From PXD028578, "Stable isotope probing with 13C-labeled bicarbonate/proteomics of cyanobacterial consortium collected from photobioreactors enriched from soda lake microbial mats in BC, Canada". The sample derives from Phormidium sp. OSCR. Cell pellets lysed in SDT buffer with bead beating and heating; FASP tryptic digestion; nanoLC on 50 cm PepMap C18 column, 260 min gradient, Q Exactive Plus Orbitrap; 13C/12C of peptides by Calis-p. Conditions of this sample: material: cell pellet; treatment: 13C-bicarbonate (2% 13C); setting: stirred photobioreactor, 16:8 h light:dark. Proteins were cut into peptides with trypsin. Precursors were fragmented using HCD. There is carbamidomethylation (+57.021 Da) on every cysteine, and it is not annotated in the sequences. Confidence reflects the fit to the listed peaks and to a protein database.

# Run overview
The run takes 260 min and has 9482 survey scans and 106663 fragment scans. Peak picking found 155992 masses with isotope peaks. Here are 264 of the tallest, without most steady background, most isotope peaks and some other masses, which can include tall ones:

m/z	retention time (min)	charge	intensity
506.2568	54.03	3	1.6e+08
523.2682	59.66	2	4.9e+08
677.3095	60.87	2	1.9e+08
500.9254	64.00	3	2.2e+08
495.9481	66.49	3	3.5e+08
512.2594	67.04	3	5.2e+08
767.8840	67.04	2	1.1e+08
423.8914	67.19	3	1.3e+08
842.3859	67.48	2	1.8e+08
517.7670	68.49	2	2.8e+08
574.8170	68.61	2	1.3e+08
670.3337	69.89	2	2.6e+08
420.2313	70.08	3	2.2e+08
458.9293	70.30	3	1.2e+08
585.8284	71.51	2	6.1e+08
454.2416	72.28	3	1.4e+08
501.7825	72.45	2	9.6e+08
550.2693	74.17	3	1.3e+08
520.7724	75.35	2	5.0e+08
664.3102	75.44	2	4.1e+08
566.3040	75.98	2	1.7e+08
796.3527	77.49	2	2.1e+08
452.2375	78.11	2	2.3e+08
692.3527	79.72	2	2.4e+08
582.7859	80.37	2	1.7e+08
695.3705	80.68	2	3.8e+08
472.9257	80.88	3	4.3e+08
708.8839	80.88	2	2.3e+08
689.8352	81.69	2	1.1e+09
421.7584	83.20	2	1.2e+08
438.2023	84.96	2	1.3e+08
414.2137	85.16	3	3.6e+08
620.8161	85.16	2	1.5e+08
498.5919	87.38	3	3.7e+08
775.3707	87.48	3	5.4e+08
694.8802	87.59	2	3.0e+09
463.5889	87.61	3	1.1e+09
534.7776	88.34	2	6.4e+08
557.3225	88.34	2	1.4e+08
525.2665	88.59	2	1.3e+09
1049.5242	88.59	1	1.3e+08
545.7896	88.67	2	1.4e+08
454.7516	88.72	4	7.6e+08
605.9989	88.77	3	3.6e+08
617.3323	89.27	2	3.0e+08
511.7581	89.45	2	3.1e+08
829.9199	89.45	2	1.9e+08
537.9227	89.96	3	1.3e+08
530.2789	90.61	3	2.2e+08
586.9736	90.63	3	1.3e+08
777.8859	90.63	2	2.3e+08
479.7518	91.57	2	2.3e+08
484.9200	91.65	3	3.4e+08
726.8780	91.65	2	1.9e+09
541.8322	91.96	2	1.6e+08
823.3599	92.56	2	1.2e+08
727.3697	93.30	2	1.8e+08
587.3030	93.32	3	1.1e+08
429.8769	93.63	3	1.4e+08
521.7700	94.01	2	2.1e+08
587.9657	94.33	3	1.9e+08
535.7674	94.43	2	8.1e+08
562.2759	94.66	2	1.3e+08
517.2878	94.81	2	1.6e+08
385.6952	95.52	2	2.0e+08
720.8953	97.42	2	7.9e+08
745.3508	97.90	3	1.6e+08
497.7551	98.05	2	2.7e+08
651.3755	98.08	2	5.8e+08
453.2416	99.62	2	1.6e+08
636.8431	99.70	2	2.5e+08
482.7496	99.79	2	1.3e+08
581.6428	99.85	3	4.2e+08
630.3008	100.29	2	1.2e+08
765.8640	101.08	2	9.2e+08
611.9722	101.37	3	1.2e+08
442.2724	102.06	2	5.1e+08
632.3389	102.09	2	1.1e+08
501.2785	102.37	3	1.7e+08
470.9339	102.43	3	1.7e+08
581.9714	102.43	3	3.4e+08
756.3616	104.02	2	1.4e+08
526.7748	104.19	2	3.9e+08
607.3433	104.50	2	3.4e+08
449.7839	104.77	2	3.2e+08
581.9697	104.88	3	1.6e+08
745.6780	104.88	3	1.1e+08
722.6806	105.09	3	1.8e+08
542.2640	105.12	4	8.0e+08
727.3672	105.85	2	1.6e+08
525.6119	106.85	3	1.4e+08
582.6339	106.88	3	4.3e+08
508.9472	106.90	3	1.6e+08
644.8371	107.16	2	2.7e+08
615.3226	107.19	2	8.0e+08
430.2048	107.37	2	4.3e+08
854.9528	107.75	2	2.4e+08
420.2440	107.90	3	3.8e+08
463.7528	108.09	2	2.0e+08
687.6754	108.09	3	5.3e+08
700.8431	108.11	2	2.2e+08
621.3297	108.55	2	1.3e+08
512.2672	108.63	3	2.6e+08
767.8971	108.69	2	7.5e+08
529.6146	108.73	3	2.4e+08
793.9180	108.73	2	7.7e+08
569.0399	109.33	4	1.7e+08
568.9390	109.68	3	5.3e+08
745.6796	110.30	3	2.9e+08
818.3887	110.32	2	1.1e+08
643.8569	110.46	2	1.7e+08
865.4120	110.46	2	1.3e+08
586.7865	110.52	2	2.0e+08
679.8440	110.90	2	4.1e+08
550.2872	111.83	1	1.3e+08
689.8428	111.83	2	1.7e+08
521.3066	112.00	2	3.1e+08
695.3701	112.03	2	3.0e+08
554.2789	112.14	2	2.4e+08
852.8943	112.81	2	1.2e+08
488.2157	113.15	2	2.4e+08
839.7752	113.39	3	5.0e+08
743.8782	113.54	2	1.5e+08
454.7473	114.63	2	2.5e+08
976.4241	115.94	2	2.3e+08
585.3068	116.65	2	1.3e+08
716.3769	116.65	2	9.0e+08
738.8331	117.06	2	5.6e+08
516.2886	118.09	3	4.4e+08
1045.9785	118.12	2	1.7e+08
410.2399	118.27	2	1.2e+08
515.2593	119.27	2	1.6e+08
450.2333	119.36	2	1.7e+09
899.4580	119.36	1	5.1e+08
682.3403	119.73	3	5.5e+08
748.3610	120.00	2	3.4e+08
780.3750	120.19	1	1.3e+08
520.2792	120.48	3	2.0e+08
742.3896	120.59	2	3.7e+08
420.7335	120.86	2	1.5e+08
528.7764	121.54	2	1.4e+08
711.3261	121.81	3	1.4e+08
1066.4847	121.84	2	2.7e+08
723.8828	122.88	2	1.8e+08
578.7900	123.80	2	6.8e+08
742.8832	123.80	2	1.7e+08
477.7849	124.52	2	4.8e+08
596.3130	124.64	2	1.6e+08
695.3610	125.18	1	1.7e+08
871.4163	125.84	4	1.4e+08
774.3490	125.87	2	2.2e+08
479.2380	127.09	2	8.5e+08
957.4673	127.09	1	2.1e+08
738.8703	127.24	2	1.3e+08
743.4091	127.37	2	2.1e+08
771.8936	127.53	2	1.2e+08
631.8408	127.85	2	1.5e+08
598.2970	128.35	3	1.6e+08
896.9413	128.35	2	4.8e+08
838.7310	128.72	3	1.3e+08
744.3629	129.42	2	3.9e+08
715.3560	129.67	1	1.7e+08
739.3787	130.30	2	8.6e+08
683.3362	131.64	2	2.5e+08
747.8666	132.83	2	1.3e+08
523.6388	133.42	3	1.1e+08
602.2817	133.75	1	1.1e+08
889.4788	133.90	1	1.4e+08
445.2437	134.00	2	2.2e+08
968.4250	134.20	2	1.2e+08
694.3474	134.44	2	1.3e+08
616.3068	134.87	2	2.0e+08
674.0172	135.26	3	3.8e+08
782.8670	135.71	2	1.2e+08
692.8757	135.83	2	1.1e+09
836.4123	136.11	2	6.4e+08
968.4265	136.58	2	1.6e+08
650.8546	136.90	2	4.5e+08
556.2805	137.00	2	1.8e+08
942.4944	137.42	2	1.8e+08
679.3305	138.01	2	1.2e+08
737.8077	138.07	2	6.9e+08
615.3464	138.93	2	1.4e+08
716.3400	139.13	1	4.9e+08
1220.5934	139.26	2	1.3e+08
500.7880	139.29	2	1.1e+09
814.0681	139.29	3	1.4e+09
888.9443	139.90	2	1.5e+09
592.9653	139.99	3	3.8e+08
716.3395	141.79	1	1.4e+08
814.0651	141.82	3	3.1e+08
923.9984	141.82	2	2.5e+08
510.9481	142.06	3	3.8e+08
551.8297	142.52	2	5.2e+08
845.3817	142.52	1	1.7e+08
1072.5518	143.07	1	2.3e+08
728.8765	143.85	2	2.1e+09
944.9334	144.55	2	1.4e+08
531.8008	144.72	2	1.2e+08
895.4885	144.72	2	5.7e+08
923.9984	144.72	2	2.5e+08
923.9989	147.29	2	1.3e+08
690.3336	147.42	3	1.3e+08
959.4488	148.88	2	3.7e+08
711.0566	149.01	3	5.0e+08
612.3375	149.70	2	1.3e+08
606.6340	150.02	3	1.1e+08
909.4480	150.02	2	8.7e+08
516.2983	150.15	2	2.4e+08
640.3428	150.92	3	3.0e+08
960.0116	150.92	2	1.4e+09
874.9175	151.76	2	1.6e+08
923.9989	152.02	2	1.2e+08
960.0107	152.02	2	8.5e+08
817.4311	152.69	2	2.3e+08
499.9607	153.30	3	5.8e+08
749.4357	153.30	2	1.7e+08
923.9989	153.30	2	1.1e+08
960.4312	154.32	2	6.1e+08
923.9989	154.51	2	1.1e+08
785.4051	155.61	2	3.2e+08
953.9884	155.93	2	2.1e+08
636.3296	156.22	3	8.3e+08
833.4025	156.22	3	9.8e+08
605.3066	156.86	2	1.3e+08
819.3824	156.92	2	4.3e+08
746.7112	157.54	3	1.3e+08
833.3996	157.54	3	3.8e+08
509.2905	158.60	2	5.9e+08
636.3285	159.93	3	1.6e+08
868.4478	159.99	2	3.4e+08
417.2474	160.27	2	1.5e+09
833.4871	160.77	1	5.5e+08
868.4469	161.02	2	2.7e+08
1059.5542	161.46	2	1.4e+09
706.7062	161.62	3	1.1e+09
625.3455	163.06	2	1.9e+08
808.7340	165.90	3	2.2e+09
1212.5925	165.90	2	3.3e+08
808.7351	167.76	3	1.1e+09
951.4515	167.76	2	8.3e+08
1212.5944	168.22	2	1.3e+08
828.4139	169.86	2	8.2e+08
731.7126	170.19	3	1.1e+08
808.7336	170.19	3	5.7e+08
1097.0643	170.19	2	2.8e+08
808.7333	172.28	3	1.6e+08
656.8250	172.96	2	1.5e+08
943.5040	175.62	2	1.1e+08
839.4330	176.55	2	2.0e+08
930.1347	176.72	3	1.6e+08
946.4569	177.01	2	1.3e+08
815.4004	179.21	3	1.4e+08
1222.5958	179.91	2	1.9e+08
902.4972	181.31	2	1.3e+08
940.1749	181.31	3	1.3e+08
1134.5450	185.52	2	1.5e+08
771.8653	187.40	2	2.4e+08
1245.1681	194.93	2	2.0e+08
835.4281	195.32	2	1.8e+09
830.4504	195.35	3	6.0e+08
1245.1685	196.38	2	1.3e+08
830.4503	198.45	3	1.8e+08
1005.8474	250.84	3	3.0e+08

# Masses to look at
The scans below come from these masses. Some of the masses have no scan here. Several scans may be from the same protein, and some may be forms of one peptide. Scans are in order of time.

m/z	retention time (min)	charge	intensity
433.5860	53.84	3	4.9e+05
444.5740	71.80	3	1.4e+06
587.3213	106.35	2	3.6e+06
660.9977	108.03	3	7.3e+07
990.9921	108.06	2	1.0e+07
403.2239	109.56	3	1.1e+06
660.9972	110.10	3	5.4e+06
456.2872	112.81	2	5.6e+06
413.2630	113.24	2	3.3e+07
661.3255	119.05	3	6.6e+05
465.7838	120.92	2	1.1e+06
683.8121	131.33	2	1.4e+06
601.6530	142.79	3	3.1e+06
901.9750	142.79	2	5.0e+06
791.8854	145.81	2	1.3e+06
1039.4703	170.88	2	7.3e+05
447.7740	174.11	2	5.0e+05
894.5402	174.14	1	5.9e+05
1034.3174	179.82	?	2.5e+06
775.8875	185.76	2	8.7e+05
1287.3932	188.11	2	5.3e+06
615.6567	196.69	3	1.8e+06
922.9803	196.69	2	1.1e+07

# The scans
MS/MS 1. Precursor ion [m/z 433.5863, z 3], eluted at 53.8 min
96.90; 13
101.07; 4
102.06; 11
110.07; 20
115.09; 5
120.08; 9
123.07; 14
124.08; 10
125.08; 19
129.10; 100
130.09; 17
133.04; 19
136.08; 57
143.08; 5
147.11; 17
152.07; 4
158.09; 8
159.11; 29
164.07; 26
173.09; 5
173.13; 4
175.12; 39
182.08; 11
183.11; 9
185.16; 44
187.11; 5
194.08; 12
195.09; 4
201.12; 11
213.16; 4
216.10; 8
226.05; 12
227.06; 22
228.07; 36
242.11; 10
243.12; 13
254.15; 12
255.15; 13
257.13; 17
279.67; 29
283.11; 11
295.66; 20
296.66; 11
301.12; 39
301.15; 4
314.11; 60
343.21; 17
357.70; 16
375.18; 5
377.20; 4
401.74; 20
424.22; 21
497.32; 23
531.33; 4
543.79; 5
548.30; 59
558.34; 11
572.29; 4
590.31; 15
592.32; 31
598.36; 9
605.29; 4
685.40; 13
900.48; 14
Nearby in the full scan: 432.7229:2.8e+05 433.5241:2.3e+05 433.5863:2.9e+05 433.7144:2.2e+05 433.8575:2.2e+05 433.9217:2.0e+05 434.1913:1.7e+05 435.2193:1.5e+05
Proposed peptides: {"VISVNTSTPPRK": "very likely"}
Peaks accounted for:
y(1)-H2O	129.10
y(1)-NH3	130.09
y(1)	147.11
a(2)	185.16
b(2)	213.16
y(6)(2+)	343.21
y(4)	497.32
y(10)(2+)	543.79
y(5)	598.36
y(6)	685.40
y(8)	900.48

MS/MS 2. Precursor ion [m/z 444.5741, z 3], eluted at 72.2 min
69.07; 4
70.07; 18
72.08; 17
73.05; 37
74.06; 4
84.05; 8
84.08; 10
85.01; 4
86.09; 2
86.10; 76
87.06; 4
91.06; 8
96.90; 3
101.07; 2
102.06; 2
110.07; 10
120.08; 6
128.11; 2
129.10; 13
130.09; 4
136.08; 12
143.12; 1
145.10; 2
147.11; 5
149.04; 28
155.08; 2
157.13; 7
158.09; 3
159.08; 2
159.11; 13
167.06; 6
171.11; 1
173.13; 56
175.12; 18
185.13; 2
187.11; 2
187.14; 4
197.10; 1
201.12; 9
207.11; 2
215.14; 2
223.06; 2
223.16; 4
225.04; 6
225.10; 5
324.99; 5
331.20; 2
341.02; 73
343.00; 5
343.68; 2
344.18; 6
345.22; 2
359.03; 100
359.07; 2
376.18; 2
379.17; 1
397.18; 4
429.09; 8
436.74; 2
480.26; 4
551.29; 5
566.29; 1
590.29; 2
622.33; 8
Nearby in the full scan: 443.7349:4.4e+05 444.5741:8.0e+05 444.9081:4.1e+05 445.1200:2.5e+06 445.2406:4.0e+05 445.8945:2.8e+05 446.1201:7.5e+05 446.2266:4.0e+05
Proposed peptides: {"SIATSHIAAAAYR": "very likely"}
Peaks accounted for:
imm T	74.06
imm L/I	86.10
imm H	110.07
imm Y	136.08
y(1)-NH3	158.09
a(2)	173.13
y(1)	175.12
b(2)	201.12
ATSH internal	397.18
y(8)(2+)	436.74
y(4)	480.26
y(5)	551.29
y(11)(2+)	566.29
y(6)	622.33

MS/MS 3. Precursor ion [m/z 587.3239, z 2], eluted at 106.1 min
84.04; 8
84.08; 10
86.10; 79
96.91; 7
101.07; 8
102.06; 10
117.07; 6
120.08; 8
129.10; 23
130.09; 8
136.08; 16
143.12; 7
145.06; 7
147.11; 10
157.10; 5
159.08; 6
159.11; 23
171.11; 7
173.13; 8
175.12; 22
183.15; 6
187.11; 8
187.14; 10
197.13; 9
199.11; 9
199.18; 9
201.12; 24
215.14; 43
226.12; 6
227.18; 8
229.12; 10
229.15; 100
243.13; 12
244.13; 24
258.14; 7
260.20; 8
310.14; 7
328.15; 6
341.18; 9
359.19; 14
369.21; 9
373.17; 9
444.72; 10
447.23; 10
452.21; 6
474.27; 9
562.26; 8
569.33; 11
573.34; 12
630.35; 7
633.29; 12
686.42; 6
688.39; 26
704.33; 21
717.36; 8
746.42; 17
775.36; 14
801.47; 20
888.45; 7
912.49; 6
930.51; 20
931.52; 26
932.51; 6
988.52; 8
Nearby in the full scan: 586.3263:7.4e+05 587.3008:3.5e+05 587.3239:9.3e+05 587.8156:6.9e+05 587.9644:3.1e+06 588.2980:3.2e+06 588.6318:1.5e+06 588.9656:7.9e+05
Proposed peptides: {"SGVELTPTELK": "near certain"}
Peaks accounted for:
imm E-H2O	84.04
imm K-NH3	84.08
imm L/I	86.10
imm E	102.06
a(2)	117.07
y(1)-H2O	129.10
y(1)-NH3	130.09
b(2)	145.06
y(1)	147.11
b(3)-H2O	226.12
b(3)	244.13
y(2)	260.20
PTE-H2O internal	310.14
PTE internal	328.15
b(4)	373.17
y(5)-H2O	569.33
y(6)	688.39
y(7)	801.47
y(8)-H2O	912.49
y(8)	930.51
Apparently also in the isolation window: M(+15.99)KTPLTEAVAAADSQGR/3 at m/z 587.96, with y(1) 175.12, y(4) 447.23, y(5) 562.26, y(6) 633.29, y(7) 704.33, b(8) 888.45

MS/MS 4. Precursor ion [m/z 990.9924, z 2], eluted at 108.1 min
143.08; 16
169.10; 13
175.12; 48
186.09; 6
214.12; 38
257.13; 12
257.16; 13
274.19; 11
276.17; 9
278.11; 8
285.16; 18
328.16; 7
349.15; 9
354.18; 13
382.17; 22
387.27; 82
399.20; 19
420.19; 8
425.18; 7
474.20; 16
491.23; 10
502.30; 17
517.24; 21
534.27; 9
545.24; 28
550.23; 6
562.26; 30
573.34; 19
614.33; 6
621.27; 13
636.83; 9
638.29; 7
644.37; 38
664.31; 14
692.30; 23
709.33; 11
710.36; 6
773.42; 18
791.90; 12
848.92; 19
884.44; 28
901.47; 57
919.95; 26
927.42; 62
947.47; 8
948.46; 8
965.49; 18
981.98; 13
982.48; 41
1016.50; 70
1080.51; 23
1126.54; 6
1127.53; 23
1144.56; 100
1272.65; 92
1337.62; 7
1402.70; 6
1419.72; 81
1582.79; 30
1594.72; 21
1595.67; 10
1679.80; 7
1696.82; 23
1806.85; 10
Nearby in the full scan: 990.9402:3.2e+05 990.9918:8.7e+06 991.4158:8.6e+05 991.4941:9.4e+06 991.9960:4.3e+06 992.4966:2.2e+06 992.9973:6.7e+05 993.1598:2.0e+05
Proposed peptides: {"AAAANYFKQDQEAADLVR": "near certain"}
Peaks accounted for:
b(2)	143.08
y(1)	175.12
AN internal	186.09
b(3)	214.12
AAN internal	257.13
y(2)-NH3	257.16
y(2)	274.19
FK internal	276.17
NY internal	278.11
b(4)	285.16
AAAN internal	328.16
ANY internal	349.15
b(5)-NH3	382.17
y(3)	387.27
b(5)	399.20
AANY internal	420.19
NYF internal	425.18
y(4)	502.30
a(6)	534.27
b(6)-NH3	545.24
b(6)	562.26
y(5)	573.34
y(11)(2+)	636.83
y(6)	644.37
b(7)-NH3	692.30
b(7)	709.33
y(12)(2+)	710.36
y(7)	773.42
y(13)(2+)	791.90
y(14)(2+)	848.92
y(15)(2+)	884.44
y(8)	901.47
y(16)(2+)	919.95
b(9)-H2O	947.47
b(9)-NH3	948.46
b(9)	965.49
precursor-H2O(2+)	981.98
precursor-NH3(2+)	982.48
y(9)	1016.50
b(10)	1080.51
y(10)-H2O	1126.54
y(10)-NH3	1127.53
y(10)	1144.56
y(11)	1272.65
b(12)	1337.62
y(12)-NH3	1402.70
y(12)	1419.72
y(13)	1582.79
b(15)	1594.72
y(14)-NH3	1679.80
y(14)	1696.82

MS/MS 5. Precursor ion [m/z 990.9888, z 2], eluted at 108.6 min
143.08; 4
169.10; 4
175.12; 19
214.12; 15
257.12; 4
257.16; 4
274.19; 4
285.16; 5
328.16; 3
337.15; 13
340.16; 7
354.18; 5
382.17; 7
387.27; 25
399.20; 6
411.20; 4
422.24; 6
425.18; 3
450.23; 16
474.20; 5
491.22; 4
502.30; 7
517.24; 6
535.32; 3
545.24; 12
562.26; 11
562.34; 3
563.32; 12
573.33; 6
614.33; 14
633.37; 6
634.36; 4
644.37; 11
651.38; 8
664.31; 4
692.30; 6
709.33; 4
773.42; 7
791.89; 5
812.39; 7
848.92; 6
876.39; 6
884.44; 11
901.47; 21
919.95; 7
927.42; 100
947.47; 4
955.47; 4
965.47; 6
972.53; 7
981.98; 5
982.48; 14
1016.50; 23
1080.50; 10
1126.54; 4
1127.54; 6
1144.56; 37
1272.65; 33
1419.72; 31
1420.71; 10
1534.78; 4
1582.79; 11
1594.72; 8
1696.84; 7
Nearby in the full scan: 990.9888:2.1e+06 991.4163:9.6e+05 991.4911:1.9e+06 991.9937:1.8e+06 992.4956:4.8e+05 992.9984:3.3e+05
The same precursor as scan 4. The peaks in common include scan 4's y(11), y(12), y(13), y(13)(2+), y(14), y(14)(2+), y(15)(2+) and y(16)(2+).
Proposed peptides: {"AAAANYFKQDQEAADLVR": "near certain"}
Peaks accounted for:
b(2)	143.08
y(1)	175.12
b(3)	214.12
AAN internal	257.12
y(2)-NH3	257.16
y(2)	274.19
b(4)	285.16
AAAN internal	328.16
b(5)-NH3	382.17
y(3)	387.27
b(5)	399.20
NYF internal	425.18
y(4)	502.30
b(6)-NH3	545.24
b(6)	562.26
y(5)	573.33
y(6)	644.37
b(7)-NH3	692.30
b(7)	709.33
y(7)	773.42
y(13)(2+)	791.89
y(14)(2+)	848.92
y(15)(2+)	884.44
y(8)	901.47
y(16)(2+)	919.95
b(9)-H2O	947.47
y(17)(2+)	955.47
b(9)	965.47
precursor-H2O(2+)	981.98
precursor-NH3(2+)	982.48
y(9)	1016.50
b(10)	1080.50
y(10)-H2O	1126.54
y(10)	1144.56
y(11)	1272.65
y(12)	1419.72
y(13)	1582.79
b(15)	1594.72
y(14)	1696.84

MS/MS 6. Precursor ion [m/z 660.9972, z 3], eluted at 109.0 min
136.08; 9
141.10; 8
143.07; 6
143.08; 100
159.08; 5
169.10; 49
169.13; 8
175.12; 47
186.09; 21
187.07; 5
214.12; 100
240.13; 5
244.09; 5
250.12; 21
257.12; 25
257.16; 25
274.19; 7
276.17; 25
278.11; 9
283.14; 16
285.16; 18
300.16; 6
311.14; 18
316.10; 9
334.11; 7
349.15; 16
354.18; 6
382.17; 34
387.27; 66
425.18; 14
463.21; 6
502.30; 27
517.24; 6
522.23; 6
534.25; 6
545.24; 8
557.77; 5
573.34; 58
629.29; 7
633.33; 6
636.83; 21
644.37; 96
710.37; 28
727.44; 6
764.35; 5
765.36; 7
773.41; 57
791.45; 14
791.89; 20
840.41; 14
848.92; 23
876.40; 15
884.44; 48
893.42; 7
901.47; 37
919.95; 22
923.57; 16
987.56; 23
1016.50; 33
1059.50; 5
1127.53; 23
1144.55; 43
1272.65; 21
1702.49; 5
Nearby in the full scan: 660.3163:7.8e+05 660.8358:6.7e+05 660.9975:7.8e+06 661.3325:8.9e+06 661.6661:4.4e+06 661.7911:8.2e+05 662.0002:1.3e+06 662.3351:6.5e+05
Same neutral mass as scan 4, at another charge. Shared peaks include that scan's y(10), y(11), y(11)(2+), y(12)(2+), y(13)(2+), y(14)(2+), y(15)(2+) and y(16)(2+).
Proposed peptides: {"AAAANYFKQDQEAADLVR": "near certain"}
Peaks accounted for:
imm Y	136.08
b(2)	143.08
AD-CO internal	159.08
y(1)	175.12
AN internal	186.09
AD internal	187.07
b(3)	214.12
QD internal	244.09
NY-CO internal	250.12
AAN internal	257.12
y(2)-NH3	257.16
y(2)	274.19
FK internal	276.17
NY internal	278.11
YF-CO internal	283.14
b(4)	285.16
ADL internal	300.16
YF internal	311.14
ANY internal	349.15
b(5)-NH3	382.17
y(3)	387.27
NYF internal	425.18
y(4)	502.30
b(6)-NH3	545.24
y(5)	573.34
y(11)(2+)	636.83
y(6)	644.37
y(12)(2+)	710.37
y(7)	773.41
y(13)(2+)	791.89
y(14)-NH3(2+)	840.41
y(14)(2+)	848.92
y(15)(2+)	884.44
y(8)	901.47
y(16)(2+)	919.95
y(9)	1016.50
y(10)-NH3	1127.53
y(10)	1144.55
y(11)	1272.65

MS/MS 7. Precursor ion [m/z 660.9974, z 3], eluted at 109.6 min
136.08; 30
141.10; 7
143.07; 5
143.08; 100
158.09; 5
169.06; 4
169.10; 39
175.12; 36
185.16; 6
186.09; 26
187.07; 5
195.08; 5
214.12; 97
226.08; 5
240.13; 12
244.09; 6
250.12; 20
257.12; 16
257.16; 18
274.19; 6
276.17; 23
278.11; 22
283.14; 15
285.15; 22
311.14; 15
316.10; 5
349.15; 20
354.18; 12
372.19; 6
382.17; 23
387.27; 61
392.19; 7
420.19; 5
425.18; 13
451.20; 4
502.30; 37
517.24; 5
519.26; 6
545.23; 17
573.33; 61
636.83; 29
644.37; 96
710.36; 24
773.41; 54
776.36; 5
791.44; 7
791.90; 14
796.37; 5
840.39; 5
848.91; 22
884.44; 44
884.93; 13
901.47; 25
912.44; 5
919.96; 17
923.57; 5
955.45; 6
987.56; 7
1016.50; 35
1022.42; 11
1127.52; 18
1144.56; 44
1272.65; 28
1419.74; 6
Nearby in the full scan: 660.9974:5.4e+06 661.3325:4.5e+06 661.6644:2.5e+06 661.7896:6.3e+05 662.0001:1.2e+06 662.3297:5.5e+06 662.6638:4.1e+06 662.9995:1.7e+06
Same neutral mass as scan 4, at another charge, but 2 min later. The peaks in common include scan 4's y(10), y(11), y(11)(2+), y(12)(2+), y(13)(2+), y(14)(2+), y(15)(2+) and y(16)(2+).
Proposed peptides: {"AAAANYFKQDQEAADLVR": "near certain"}
Peaks accounted for:
imm Y	136.08
b(2)	143.08
y(1)-NH3	158.09
y(1)	175.12
AN internal	186.09
AD internal	187.07
b(3)	214.12
QD internal	244.09
NY-CO internal	250.12
AAN internal	257.12
y(2)-NH3	257.16
y(2)	274.19
FK internal	276.17
NY internal	278.11
b(4)	285.15
ANY internal	349.15
KQD internal	372.19
b(5)-NH3	382.17
y(3)	387.27
AANY internal	420.19
NYF internal	425.18
y(4)	502.30
FKQD internal	519.26
b(6)-NH3	545.23
y(5)	573.33
y(11)(2+)	636.83
y(6)	644.37
y(12)(2+)	710.36
y(7)	773.41
y(13)(2+)	791.90
y(14)(2+)	848.91
y(15)(2+)	884.44
y(8)	901.47
y(16)(2+)	919.96
y(9)	1016.50
y(10)-NH3	1127.52
y(10)	1144.56
y(11)	1272.65

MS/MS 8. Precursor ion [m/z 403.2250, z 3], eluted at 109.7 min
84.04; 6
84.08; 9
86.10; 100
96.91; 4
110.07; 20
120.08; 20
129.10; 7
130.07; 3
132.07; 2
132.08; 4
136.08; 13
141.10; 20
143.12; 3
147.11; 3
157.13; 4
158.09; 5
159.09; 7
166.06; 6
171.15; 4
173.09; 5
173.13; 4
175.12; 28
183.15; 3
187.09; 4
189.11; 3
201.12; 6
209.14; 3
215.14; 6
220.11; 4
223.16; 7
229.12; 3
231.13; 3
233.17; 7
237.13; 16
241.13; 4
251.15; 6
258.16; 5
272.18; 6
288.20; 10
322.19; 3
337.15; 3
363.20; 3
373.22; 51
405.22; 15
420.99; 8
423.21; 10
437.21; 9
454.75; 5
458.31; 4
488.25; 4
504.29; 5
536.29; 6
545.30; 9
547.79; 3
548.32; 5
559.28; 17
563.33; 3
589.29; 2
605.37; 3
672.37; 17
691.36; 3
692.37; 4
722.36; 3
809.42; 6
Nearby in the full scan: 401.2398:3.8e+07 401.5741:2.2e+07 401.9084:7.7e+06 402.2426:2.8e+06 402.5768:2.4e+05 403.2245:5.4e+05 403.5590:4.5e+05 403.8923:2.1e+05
Proposed peptides: {"LWVHIADPTR": "near certain"}
Peaks accounted for:
imm L/I	86.10
imm H	110.07
y(1)-NH3	158.09
imm W	159.09
y(1)	175.12
VH-CO internal	209.14
HI-CO internal	223.16
VH internal	237.13
HI internal	251.15
a(2)	272.18
HIA internal	322.19
y(3)	373.22
y(7)(2+)	405.22
WVH internal	423.21
HIAD internal	437.21
y(8)(2+)	454.75
y(4)	488.25
b(4)	536.29
y(9)(2+)	547.79
y(5)	559.28
y(6)	672.37

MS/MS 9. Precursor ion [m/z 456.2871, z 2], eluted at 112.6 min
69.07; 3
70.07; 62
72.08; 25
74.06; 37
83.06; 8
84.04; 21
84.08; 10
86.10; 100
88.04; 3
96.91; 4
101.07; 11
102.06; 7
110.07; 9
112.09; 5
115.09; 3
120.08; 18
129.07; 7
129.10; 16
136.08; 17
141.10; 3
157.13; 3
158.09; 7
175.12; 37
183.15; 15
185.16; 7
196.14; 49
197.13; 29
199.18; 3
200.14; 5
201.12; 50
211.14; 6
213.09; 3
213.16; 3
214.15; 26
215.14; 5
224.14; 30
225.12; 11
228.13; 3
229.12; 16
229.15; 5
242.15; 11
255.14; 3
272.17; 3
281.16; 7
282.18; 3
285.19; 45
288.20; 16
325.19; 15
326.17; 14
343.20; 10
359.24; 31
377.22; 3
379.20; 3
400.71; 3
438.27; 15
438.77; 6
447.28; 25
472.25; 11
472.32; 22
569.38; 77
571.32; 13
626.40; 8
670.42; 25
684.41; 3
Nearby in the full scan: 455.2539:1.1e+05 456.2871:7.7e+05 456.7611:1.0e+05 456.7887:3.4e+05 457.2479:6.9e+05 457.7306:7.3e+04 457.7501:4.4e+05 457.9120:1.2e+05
Proposed peptides: {"QLTPLALR": "near certain"}
Peaks accounted for:
imm P	70.07
imm T	74.06
imm Q-NH3	84.04
imm L/I	86.10
a(1)	101.07
imm R-NH3	112.09
y(1)-NH3	158.09
y(1)	175.12
PL-CO internal	183.15
LT-H2O internal	197.13
PL internal	211.14
a(2)	214.15
LT internal	215.14
b(2)-H2O	224.14
b(2)-NH3	225.12
b(2)	242.15
PLA internal	282.18
y(5)(2+)	285.19
y(2)	288.20
b(3)-H2O	325.19
b(3)-NH3	326.17
b(3)	343.20
y(3)	359.24
precursor-H2O(2+)	447.28
y(4)	472.32
y(5)	569.38
y(6)	670.42

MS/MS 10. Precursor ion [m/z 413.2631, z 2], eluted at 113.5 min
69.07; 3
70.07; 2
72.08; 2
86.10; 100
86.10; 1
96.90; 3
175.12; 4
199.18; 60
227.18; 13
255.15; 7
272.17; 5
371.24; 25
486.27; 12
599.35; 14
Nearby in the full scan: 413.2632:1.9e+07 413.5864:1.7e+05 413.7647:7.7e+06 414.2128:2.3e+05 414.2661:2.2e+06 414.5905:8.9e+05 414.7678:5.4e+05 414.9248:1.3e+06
Proposed peptides: {"IIIDVPR": "near certain"}
Source protein: Cellulose synthase catalytic subunit (NIES30_12680, A0A1U7J555, Phormidium tenue)
Peaks accounted for:
imm P	70.07
imm V	72.08
imm L/I	86.10
y(1)	175.12
a(2)	199.18
b(2)	227.18
y(2)-NH3	255.15
y(2)	272.17
y(3)	371.24
y(4)	486.27
y(5)	599.35

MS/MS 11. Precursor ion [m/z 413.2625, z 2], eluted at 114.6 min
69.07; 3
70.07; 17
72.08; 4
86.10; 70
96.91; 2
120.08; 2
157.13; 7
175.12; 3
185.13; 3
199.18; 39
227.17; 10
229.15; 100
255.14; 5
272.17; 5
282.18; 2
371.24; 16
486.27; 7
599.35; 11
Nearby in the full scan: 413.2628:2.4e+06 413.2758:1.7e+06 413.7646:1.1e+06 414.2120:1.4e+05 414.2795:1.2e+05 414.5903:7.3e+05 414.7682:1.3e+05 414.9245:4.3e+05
The same precursor as scan 10. Recurring here: scan 10's b(2), y(1), y(2), y(3), y(4) and y(5).
Proposed peptides: {"IIIDVPR": "near certain"}
Source protein: Cellulose synthase catalytic subunit (NIES30_12680, A0A1U7J555, Phormidium tenue)
Peaks accounted for:
imm P	70.07
imm V	72.08
imm L/I	86.10
y(1)	175.12
a(2)	199.18
b(2)	227.17
y(2)-NH3	255.14
y(2)	272.17
y(3)	371.24
y(4)	486.27
y(5)	599.35

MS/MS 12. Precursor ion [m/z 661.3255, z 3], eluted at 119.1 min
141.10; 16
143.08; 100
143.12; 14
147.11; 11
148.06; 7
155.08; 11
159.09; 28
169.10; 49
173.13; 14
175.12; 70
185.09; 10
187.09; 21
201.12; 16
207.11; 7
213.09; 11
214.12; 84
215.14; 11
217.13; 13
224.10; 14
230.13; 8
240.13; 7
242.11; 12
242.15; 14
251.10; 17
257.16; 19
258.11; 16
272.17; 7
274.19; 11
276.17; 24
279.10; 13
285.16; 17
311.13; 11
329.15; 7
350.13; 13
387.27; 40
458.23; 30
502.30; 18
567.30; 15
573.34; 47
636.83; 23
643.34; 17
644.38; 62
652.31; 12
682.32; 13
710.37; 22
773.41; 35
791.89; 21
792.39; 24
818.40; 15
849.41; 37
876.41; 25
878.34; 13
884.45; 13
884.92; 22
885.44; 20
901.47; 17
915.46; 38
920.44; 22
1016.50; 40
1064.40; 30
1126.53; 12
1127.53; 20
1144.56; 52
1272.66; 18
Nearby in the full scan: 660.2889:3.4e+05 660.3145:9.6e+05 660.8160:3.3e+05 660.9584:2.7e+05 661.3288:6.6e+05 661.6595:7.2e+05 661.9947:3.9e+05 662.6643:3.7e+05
Against scan 7, the neutral mass is about 0.98 Da heavier. Recurring here: scan 7's y(7), y(8), y(9), y(10), y(11), y(11)(2+), y(12)(2+) and y(13)(2+). Moved by the same mass, divided by the ion's charge: that scan's y(14)(2+) to 849.41, y(15)(2+) to 884.92, y(16)(2+) to 920.44.
Proposed peptides: {"AAAAN(+0.98)YFKQDQEAADLVR": "near certain"}
Peaks accounted for:
b(2)	143.08
y(1)	175.12
b(3)	214.12
N(+0.98)Y-CO internal	251.10
y(2)-NH3	257.16
QE internal	258.11
y(2)	274.19
FK internal	276.17
N(+0.98)Y internal	279.10
b(4)	285.16
QEA-H2O internal	311.13
QEA internal	329.15
AN(+0.98)Y internal	350.13
y(3)	387.27
y(4)	502.30
y(5)	573.34
y(11)(2+)	636.83
y(6)	644.38
y(12)(2+)	710.37
y(7)	773.41
y(13)(2+)	791.89
y(13)(2+) iso1	792.39
y(14)(2+)	849.41
y(15)-NH3(2+)	876.41
y(8)-NH3	884.45
y(15)(2+)	884.92
y(8)	901.47
y(16)(2+)	920.44
y(9)	1016.50
y(10)-NH3	1127.53
y(10)	1144.56
y(11)	1272.66

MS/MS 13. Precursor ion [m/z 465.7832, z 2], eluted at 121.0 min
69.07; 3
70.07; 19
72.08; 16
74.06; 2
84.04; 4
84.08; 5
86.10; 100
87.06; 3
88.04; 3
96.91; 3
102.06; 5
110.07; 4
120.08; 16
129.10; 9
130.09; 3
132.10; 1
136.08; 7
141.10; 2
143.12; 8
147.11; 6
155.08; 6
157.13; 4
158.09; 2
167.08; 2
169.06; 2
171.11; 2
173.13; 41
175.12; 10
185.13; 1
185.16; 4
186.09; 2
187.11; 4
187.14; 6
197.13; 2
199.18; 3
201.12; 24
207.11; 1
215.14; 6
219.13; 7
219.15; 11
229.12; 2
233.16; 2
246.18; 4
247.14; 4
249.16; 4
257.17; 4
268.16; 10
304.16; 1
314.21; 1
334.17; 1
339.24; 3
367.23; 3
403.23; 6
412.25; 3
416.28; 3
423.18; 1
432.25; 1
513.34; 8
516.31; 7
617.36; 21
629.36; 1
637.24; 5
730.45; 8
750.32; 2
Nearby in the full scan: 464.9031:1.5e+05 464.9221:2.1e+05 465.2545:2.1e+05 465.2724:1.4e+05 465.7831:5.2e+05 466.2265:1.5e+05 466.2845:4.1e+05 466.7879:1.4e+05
Proposed peptides: {"SLITIVER": "very likely"}
Peaks accounted for:
imm V	72.08
imm T	74.06
imm E-H2O	84.04
imm L/I	86.10
imm E	102.06
y(1)-NH3	158.09
a(2)	173.13
y(1)	175.12
IT-CO internal	187.14
IT-H2O internal	197.13
b(2)	201.12
IT internal	215.14
VE internal	229.12
y(2)	304.16
b(3)	314.21
y(3)	403.23
y(4)	516.31
y(5)	617.36
y(6)	730.45

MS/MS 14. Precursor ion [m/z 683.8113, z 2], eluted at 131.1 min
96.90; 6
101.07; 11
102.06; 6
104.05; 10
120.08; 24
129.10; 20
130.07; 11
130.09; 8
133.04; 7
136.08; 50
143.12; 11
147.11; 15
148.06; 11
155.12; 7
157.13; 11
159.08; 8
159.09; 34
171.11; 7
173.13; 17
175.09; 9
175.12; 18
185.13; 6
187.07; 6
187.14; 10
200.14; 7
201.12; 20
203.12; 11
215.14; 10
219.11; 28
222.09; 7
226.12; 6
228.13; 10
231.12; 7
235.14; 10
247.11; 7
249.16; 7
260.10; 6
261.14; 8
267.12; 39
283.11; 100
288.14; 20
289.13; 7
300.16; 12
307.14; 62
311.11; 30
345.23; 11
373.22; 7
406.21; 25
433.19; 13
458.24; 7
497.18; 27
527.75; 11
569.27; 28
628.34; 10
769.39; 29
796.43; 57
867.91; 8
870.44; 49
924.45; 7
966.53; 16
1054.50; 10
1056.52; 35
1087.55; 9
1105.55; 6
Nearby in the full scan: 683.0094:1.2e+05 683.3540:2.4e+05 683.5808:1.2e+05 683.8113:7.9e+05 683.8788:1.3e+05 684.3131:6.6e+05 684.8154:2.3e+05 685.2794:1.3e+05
Proposed peptides: {"M(+15.99)YWTSLYVCK": "near certain"}
Peaks accounted for:
imm M	104.05
y(1)-H2O	129.10
y(1)-NH3	130.09
imm C(cam)	133.04
imm Y	136.08
y(1)	147.11
imm W	159.09
SL-CO internal	173.13
SL internal	201.12
b(2)-CH4SO	247.11
VC internal	260.10
a(2)	283.11
y(2)-H2O	289.13
y(2)	307.14
b(2)	311.11
y(3)	406.21
b(3)-CH4SO	433.19
b(3)	497.18
y(4)	569.27
y(6)	769.39
y(7)	870.44
y(8)	1056.52

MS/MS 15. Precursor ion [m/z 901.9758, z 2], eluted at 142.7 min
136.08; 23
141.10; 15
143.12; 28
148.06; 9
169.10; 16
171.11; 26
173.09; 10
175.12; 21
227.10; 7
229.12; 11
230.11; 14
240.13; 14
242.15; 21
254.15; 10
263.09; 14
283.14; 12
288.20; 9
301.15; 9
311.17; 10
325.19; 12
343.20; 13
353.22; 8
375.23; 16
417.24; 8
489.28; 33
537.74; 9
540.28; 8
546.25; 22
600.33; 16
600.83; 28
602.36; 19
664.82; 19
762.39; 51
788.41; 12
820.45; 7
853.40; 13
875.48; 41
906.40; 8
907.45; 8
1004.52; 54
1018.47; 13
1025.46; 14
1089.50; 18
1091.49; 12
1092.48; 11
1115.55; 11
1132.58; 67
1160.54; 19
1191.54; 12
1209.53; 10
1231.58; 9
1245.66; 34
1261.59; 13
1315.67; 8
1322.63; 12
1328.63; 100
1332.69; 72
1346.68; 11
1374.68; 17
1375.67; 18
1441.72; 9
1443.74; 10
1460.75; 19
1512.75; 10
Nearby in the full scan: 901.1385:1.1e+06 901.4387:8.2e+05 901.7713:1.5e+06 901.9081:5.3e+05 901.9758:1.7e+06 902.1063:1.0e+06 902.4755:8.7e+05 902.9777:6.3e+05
Proposed peptides: {"AVATQSLQELCINSIR": "near certain"}
Peaks accounted for:
a(2)	143.12
b(2)	171.11
AT internal	173.09
y(1)	175.12
TQ internal	230.11
b(3)	242.15
ATQ-H2O internal	283.14
y(2)	288.20
ATQ internal	301.15
b(4)-H2O	325.19
b(4)	343.20
y(3)	375.23
y(4)	489.28
b(6)-H2O	540.28
y(5)	602.36
y(6)	762.39
y(7)	875.48
y(8)	1004.52
y(9)-NH3	1115.55
y(9)	1132.58
y(10)	1245.66
y(11)-NH3	1315.67
y(11)	1332.69
y(12)	1460.75

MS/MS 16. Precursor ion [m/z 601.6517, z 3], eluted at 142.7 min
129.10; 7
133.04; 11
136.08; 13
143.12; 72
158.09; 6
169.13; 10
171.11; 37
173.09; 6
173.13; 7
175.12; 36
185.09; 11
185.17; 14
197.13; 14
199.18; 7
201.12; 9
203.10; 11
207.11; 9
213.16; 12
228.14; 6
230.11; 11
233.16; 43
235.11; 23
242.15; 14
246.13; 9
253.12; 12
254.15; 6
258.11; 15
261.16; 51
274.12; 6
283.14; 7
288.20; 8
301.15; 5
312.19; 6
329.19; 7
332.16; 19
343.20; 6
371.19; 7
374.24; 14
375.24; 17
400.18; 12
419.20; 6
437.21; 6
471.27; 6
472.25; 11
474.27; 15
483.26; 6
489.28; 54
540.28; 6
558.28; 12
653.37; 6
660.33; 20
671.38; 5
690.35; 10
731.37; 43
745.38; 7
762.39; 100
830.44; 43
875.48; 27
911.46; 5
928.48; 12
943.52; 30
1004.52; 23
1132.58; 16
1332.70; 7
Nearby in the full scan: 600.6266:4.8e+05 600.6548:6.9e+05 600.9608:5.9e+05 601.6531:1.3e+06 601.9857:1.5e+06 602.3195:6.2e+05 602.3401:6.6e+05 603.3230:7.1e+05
Same neutral mass as scan 15, in a different charge state and at about the same time. The peaks in common include scan 15's y(2), y(3), y(4), y(6), y(7), y(8), y(9) and y(11).
Proposed peptides: {"AVATQSLQELCINSIR": "near certain"}
Peaks accounted for:
imm C(cam)	133.04
a(2)	143.12
y(1)-NH3	158.09
b(2)	171.11
AT internal	173.09
SL-CO internal	173.13
y(1)	175.12
SL internal	201.12
IN internal	228.14
TQ internal	230.11
b(3)	242.15
LC-CO internal	246.13
QE internal	258.11
LC internal	274.12
ATQ-H2O internal	283.14
y(2)	288.20
ATQ internal	301.15
b(4)	343.20
LQE internal	371.19
y(3)	375.24
y(4)-H2O	471.27
y(4)-NH3	472.25
y(4)	489.28
b(6)-H2O	540.28
b(6)	558.28
b(7)-H2O	653.37
b(7)	671.38
y(6)-NH3	745.38
y(6)	762.39
y(7)	875.48
b(9)	928.48
y(8)	1004.52
y(9)	1132.58
y(11)	1332.70
Apparently also in the isolation window: FLIVAADAVER/2 at m/z 602.34, with b(2) 261.16, b(3) 374.24, y(4) 474.27, y(6) 660.33, y(7) 731.37, y(8) 830.44, y(9) 943.52

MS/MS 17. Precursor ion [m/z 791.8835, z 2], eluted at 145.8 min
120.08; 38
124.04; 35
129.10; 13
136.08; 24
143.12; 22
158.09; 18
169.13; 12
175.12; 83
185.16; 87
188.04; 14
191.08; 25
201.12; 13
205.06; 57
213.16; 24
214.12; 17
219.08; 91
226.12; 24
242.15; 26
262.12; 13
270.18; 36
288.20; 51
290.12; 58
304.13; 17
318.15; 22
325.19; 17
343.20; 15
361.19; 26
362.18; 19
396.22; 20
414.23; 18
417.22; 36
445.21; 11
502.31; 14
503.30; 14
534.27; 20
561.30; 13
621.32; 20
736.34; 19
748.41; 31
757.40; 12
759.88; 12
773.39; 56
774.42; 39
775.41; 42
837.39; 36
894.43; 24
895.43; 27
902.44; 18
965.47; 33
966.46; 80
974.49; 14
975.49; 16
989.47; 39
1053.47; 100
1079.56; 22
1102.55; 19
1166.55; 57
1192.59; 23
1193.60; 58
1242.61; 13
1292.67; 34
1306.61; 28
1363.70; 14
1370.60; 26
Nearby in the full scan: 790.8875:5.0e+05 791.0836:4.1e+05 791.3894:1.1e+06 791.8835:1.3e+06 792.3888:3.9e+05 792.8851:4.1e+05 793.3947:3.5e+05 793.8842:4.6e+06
Proposed peptides: {"LVGM(+15.99)LSETDLM(+15.99)WR": "near certain"}
Peaks accounted for:
y(1)-NH3	158.09
y(1)	175.12
a(2)	185.16
b(2)	213.16
b(3)	270.18
VGM(+15.99) internal	304.13
GM(+15.99)L internal	318.15
y(2)	361.19
b(4)	417.22
y(4)	621.32
y(5)	736.34
precursor-CH4SO(2+)	759.88
y(6)	837.39
y(7)-CH4SO	902.44
y(8)-CH4SO	989.47
y(8)	1053.47
y(9)-CH4SO	1102.55
y(9)	1166.55
y(11)-CH4SO	1306.61
y(11)	1370.60

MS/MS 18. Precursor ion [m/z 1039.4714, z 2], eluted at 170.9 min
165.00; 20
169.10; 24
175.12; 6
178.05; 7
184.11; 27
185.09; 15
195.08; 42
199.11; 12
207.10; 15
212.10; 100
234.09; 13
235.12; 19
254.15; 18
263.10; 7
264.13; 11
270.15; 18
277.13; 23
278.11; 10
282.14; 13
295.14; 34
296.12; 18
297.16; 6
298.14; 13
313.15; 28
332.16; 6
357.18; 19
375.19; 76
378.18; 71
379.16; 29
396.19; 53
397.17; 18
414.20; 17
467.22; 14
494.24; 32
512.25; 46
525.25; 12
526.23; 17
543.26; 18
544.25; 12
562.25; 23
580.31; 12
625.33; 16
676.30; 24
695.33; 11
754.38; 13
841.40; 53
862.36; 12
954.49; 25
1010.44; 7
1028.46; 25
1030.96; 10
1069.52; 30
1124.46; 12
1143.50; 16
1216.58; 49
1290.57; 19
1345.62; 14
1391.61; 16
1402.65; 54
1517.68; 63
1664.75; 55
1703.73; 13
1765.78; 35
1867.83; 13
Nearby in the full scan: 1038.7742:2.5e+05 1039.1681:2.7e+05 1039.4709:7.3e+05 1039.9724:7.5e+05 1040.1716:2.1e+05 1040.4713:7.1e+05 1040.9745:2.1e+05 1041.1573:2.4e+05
Proposed peptides: {"NPTTFDGEFDISELHPATS": "near certain"}
Peaks accounted for:
PA internal	169.10
a(2)	184.11
b(2)-NH3	195.08
PT internal	199.11
y(2)	207.10
b(2)	212.10
HP internal	235.12
FD internal	263.10
PAT internal	270.15
b(3)-H2O	295.14
b(3)-NH3	296.12
b(3)	313.15
y(4)-H2O	357.18
y(4)	375.19
b(4)-H2O	396.19
b(4)-NH3	397.17
b(4)	414.20
SELH internal	467.22
y(5)-H2O	494.24
y(5)	512.25
b(5)-H2O	543.26
PTTFD internal	562.25
y(6)	625.33
b(6)	676.30
y(7)	754.38
y(8)	841.40
b(8)	862.36
y(9)	954.49
precursor-NH3(2+)	1030.96
y(10)	1069.52
b(10)	1124.46
y(11)	1216.58
y(12)	1345.62
y(13)	1402.65
y(14)	1517.68
y(15)	1664.75
y(16)	1765.78

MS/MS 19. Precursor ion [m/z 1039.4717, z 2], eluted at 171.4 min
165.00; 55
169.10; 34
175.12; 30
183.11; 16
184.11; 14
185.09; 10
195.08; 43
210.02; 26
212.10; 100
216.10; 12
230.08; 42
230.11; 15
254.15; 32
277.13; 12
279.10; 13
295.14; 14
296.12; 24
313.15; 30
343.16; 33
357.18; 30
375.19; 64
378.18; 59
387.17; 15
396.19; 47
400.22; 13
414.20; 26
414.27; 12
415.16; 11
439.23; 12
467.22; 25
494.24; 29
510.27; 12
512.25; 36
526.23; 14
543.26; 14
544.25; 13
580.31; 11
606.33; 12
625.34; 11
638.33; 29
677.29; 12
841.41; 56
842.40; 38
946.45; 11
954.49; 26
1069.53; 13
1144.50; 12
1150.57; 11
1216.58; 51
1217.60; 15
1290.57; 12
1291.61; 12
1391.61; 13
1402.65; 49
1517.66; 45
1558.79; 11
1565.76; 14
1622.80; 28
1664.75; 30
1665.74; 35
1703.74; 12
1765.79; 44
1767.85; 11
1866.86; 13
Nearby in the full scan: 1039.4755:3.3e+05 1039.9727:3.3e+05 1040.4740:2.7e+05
Same precursor as scan 18. Shared peaks include scan 18's y(8), y(9), y(10), y(11), y(13), y(14), y(15) and y(16).
Proposed peptides: {"NPTTFDGEFDISELHPATS": "near certain"}
Peaks accounted for:
PA internal	169.10
a(2)	184.11
b(2)-NH3	195.08
b(2)	212.10
b(3)-H2O	295.14
b(3)-NH3	296.12
b(3)	313.15
y(4)-H2O	357.18
y(4)	375.19
b(4)-H2O	396.19
b(4)	414.20
SELH internal	467.22
y(5)-H2O	494.24
y(5)	512.25
b(5)-H2O	543.26
b(5)-NH3	544.25
y(6)	625.34
y(8)	841.41
y(9)	954.49
y(10)	1069.53
y(11)	1216.58
y(13)	1402.65
y(14)	1517.66
y(15)	1664.75
y(15) iso1	1665.74
b(15)	1703.74
y(16)	1765.79
y(17)	1866.86

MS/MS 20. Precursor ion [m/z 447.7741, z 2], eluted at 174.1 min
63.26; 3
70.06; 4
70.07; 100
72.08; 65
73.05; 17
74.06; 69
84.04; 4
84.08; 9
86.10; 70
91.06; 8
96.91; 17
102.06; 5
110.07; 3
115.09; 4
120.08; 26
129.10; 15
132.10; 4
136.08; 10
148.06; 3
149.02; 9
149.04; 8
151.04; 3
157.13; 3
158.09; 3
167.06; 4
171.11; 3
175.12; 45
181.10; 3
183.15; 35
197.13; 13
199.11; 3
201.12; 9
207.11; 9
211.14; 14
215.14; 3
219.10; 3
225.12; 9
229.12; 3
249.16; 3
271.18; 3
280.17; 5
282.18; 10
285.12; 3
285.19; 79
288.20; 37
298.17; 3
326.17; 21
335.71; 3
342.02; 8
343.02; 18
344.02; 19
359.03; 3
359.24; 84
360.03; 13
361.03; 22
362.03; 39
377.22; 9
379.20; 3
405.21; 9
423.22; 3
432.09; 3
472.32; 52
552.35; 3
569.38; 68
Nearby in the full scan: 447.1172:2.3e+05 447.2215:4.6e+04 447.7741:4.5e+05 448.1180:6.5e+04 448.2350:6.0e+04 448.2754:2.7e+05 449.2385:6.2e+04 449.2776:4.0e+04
Compared with scan 9, this peptide measures about 17.03 Da lighter. Recurring here: scan 9's y(1), y(2), y(3), y(4), y(5) and y(5)(2+). Moved by the same mass: scan 9's b(2) to 225.12, b(3) to 326.17.
Proposed peptides: {"(-17.03)-QLTPLALR": "near certain"}
Peaks accounted for:
imm P	70.07
imm T	74.06
a(1)	84.04
imm L/I	86.10
y(1)-NH3	158.09
TP-CO internal	171.11
y(1)	175.12
TP-H2O internal	181.10
PL-CO internal	183.15
a(2)	197.13
TP internal	199.11
b(2)-H2O	207.11
PL internal	211.14
LT internal	215.14
b(2)	225.12
y(2)-NH3	271.18
PLA internal	282.18
y(5)(2+)	285.19
y(2)	288.20
a(3)	298.17
b(3)	326.17
y(6)(2+)	335.71
y(3)	359.24
b(4)-H2O	405.21
b(4)	423.22
y(4)	472.32
y(5)-NH3	552.35
y(5)	569.38

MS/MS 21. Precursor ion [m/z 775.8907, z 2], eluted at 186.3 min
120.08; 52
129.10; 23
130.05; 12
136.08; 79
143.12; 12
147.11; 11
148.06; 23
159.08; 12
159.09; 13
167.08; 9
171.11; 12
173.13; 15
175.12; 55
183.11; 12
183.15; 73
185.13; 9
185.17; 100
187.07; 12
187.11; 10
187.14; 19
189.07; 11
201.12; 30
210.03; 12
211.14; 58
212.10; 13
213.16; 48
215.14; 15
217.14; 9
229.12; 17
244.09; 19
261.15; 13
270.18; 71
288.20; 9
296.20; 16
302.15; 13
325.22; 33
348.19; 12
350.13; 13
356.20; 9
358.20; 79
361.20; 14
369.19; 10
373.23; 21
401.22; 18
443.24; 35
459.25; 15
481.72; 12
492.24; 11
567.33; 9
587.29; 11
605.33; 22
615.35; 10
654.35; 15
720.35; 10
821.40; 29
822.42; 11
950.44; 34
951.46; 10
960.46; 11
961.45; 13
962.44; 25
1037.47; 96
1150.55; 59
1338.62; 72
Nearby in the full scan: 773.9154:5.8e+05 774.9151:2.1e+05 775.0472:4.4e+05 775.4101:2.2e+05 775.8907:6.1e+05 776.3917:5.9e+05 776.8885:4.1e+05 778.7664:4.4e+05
Relative to scan 17, the neutral mass is about 31.99 Da lighter. The peaks in common include scan 17's b(2), b(3), y(1) and y(2). Moved by the same mass: scan 17's y(11) to 1338.62.
Proposed peptides: {"LVGMLSETDLMWR": "near certain"}
Peaks accounted for:
imm W	159.09
y(1)	175.12
a(2)	185.17
b(2)	213.16
b(3)	270.18
GML internal	302.15
y(2)	361.20
a(4)	373.23
b(4)	401.22
y(3)	492.24
y(4)	605.33
y(5)	720.35
y(6)	821.40
y(7)	950.44
y(8)	1037.47
y(9)	1150.55
y(11)	1338.62

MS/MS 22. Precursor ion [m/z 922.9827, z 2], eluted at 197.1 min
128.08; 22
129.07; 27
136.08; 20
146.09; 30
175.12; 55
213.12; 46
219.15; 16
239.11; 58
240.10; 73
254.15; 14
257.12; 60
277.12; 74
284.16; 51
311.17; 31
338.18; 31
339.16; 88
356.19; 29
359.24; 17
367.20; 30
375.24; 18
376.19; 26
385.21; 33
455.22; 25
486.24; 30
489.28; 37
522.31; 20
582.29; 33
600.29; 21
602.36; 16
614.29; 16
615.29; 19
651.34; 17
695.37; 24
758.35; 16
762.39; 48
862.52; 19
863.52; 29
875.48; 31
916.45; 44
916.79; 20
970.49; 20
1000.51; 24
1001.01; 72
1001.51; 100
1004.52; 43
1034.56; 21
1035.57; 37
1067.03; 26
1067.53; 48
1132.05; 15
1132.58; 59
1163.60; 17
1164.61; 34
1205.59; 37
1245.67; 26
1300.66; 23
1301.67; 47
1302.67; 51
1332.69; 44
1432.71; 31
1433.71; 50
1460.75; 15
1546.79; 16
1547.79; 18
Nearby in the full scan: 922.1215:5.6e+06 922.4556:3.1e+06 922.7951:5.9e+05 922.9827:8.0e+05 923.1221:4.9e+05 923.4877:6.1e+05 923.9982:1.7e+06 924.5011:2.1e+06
Compared with scan 15, the neutral mass is about 42.01 Da heavier. The peaks in common include scan 15's y(5), y(6), y(7), y(8), y(9), y(10), y(11) and y(12). Shifted by that mass: scan 15's b(2) to 213.12, b(3) to 284.16, b(4) to 385.21.
Proposed peptides: {"(+42.01)-AVATQSLQELCINSIR": "near certain"}
Peaks accounted for:
y(1)	175.12
b(2)	213.12
b(3)	284.16
b(4)-H2O	367.20
y(3)	375.24
b(4)	385.21
y(4)	489.28
b(6)-H2O	582.29
b(6)	600.29
y(5)	602.36
b(7)-H2O	695.37
y(6)	762.39
y(7)	875.48
b(9)	970.49
y(8)	1004.52
y(9)	1132.58
y(10)	1245.67
y(11)	1332.69
y(12)	1460.75

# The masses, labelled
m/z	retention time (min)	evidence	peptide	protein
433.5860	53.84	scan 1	VISVNTSTPPRK	-
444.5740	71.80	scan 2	SIATSHIAAAAYR	-
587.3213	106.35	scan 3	SGVELTPTELK	-
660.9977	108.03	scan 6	AAAANYFKQDQEAADLVR	-
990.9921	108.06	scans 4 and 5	AAAANYFKQDQEAADLVR	-
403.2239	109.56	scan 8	LWVHIADPTR	-
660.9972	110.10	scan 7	AAAANYFKQDQEAADLVR	-
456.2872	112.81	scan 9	QLTPLALR	-
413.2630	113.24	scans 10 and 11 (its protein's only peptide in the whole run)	IIIDVPR	Cellulose synthase catalytic subunit (A0A1U7J555) (rests on one peptide)
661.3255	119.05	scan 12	AAAAN(+0.98)YFKQDQEAADLVR	-
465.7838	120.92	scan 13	SLITIVER	-
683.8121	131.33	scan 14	M(+15.99)YWTSLYVCK	-
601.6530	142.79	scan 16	AVATQSLQELCINSIR	-
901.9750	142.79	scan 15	AVATQSLQELCINSIR	-
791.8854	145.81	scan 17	LVGM(+15.99)LSETDLM(+15.99)WR	-
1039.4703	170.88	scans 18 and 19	NPTTFDGEFDISELHPATS	-
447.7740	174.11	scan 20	(-17.03)-QLTPLALR	-
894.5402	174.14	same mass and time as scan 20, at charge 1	(-17.03)-QLTPLALR	-
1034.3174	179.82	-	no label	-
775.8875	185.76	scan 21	LVGMLSETDLMWR	-
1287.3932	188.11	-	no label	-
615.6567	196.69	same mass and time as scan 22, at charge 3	(+42.01)-AVATQSLQELCINSIR	-
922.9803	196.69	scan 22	(+42.01)-AVATQSLQELCINSIR	-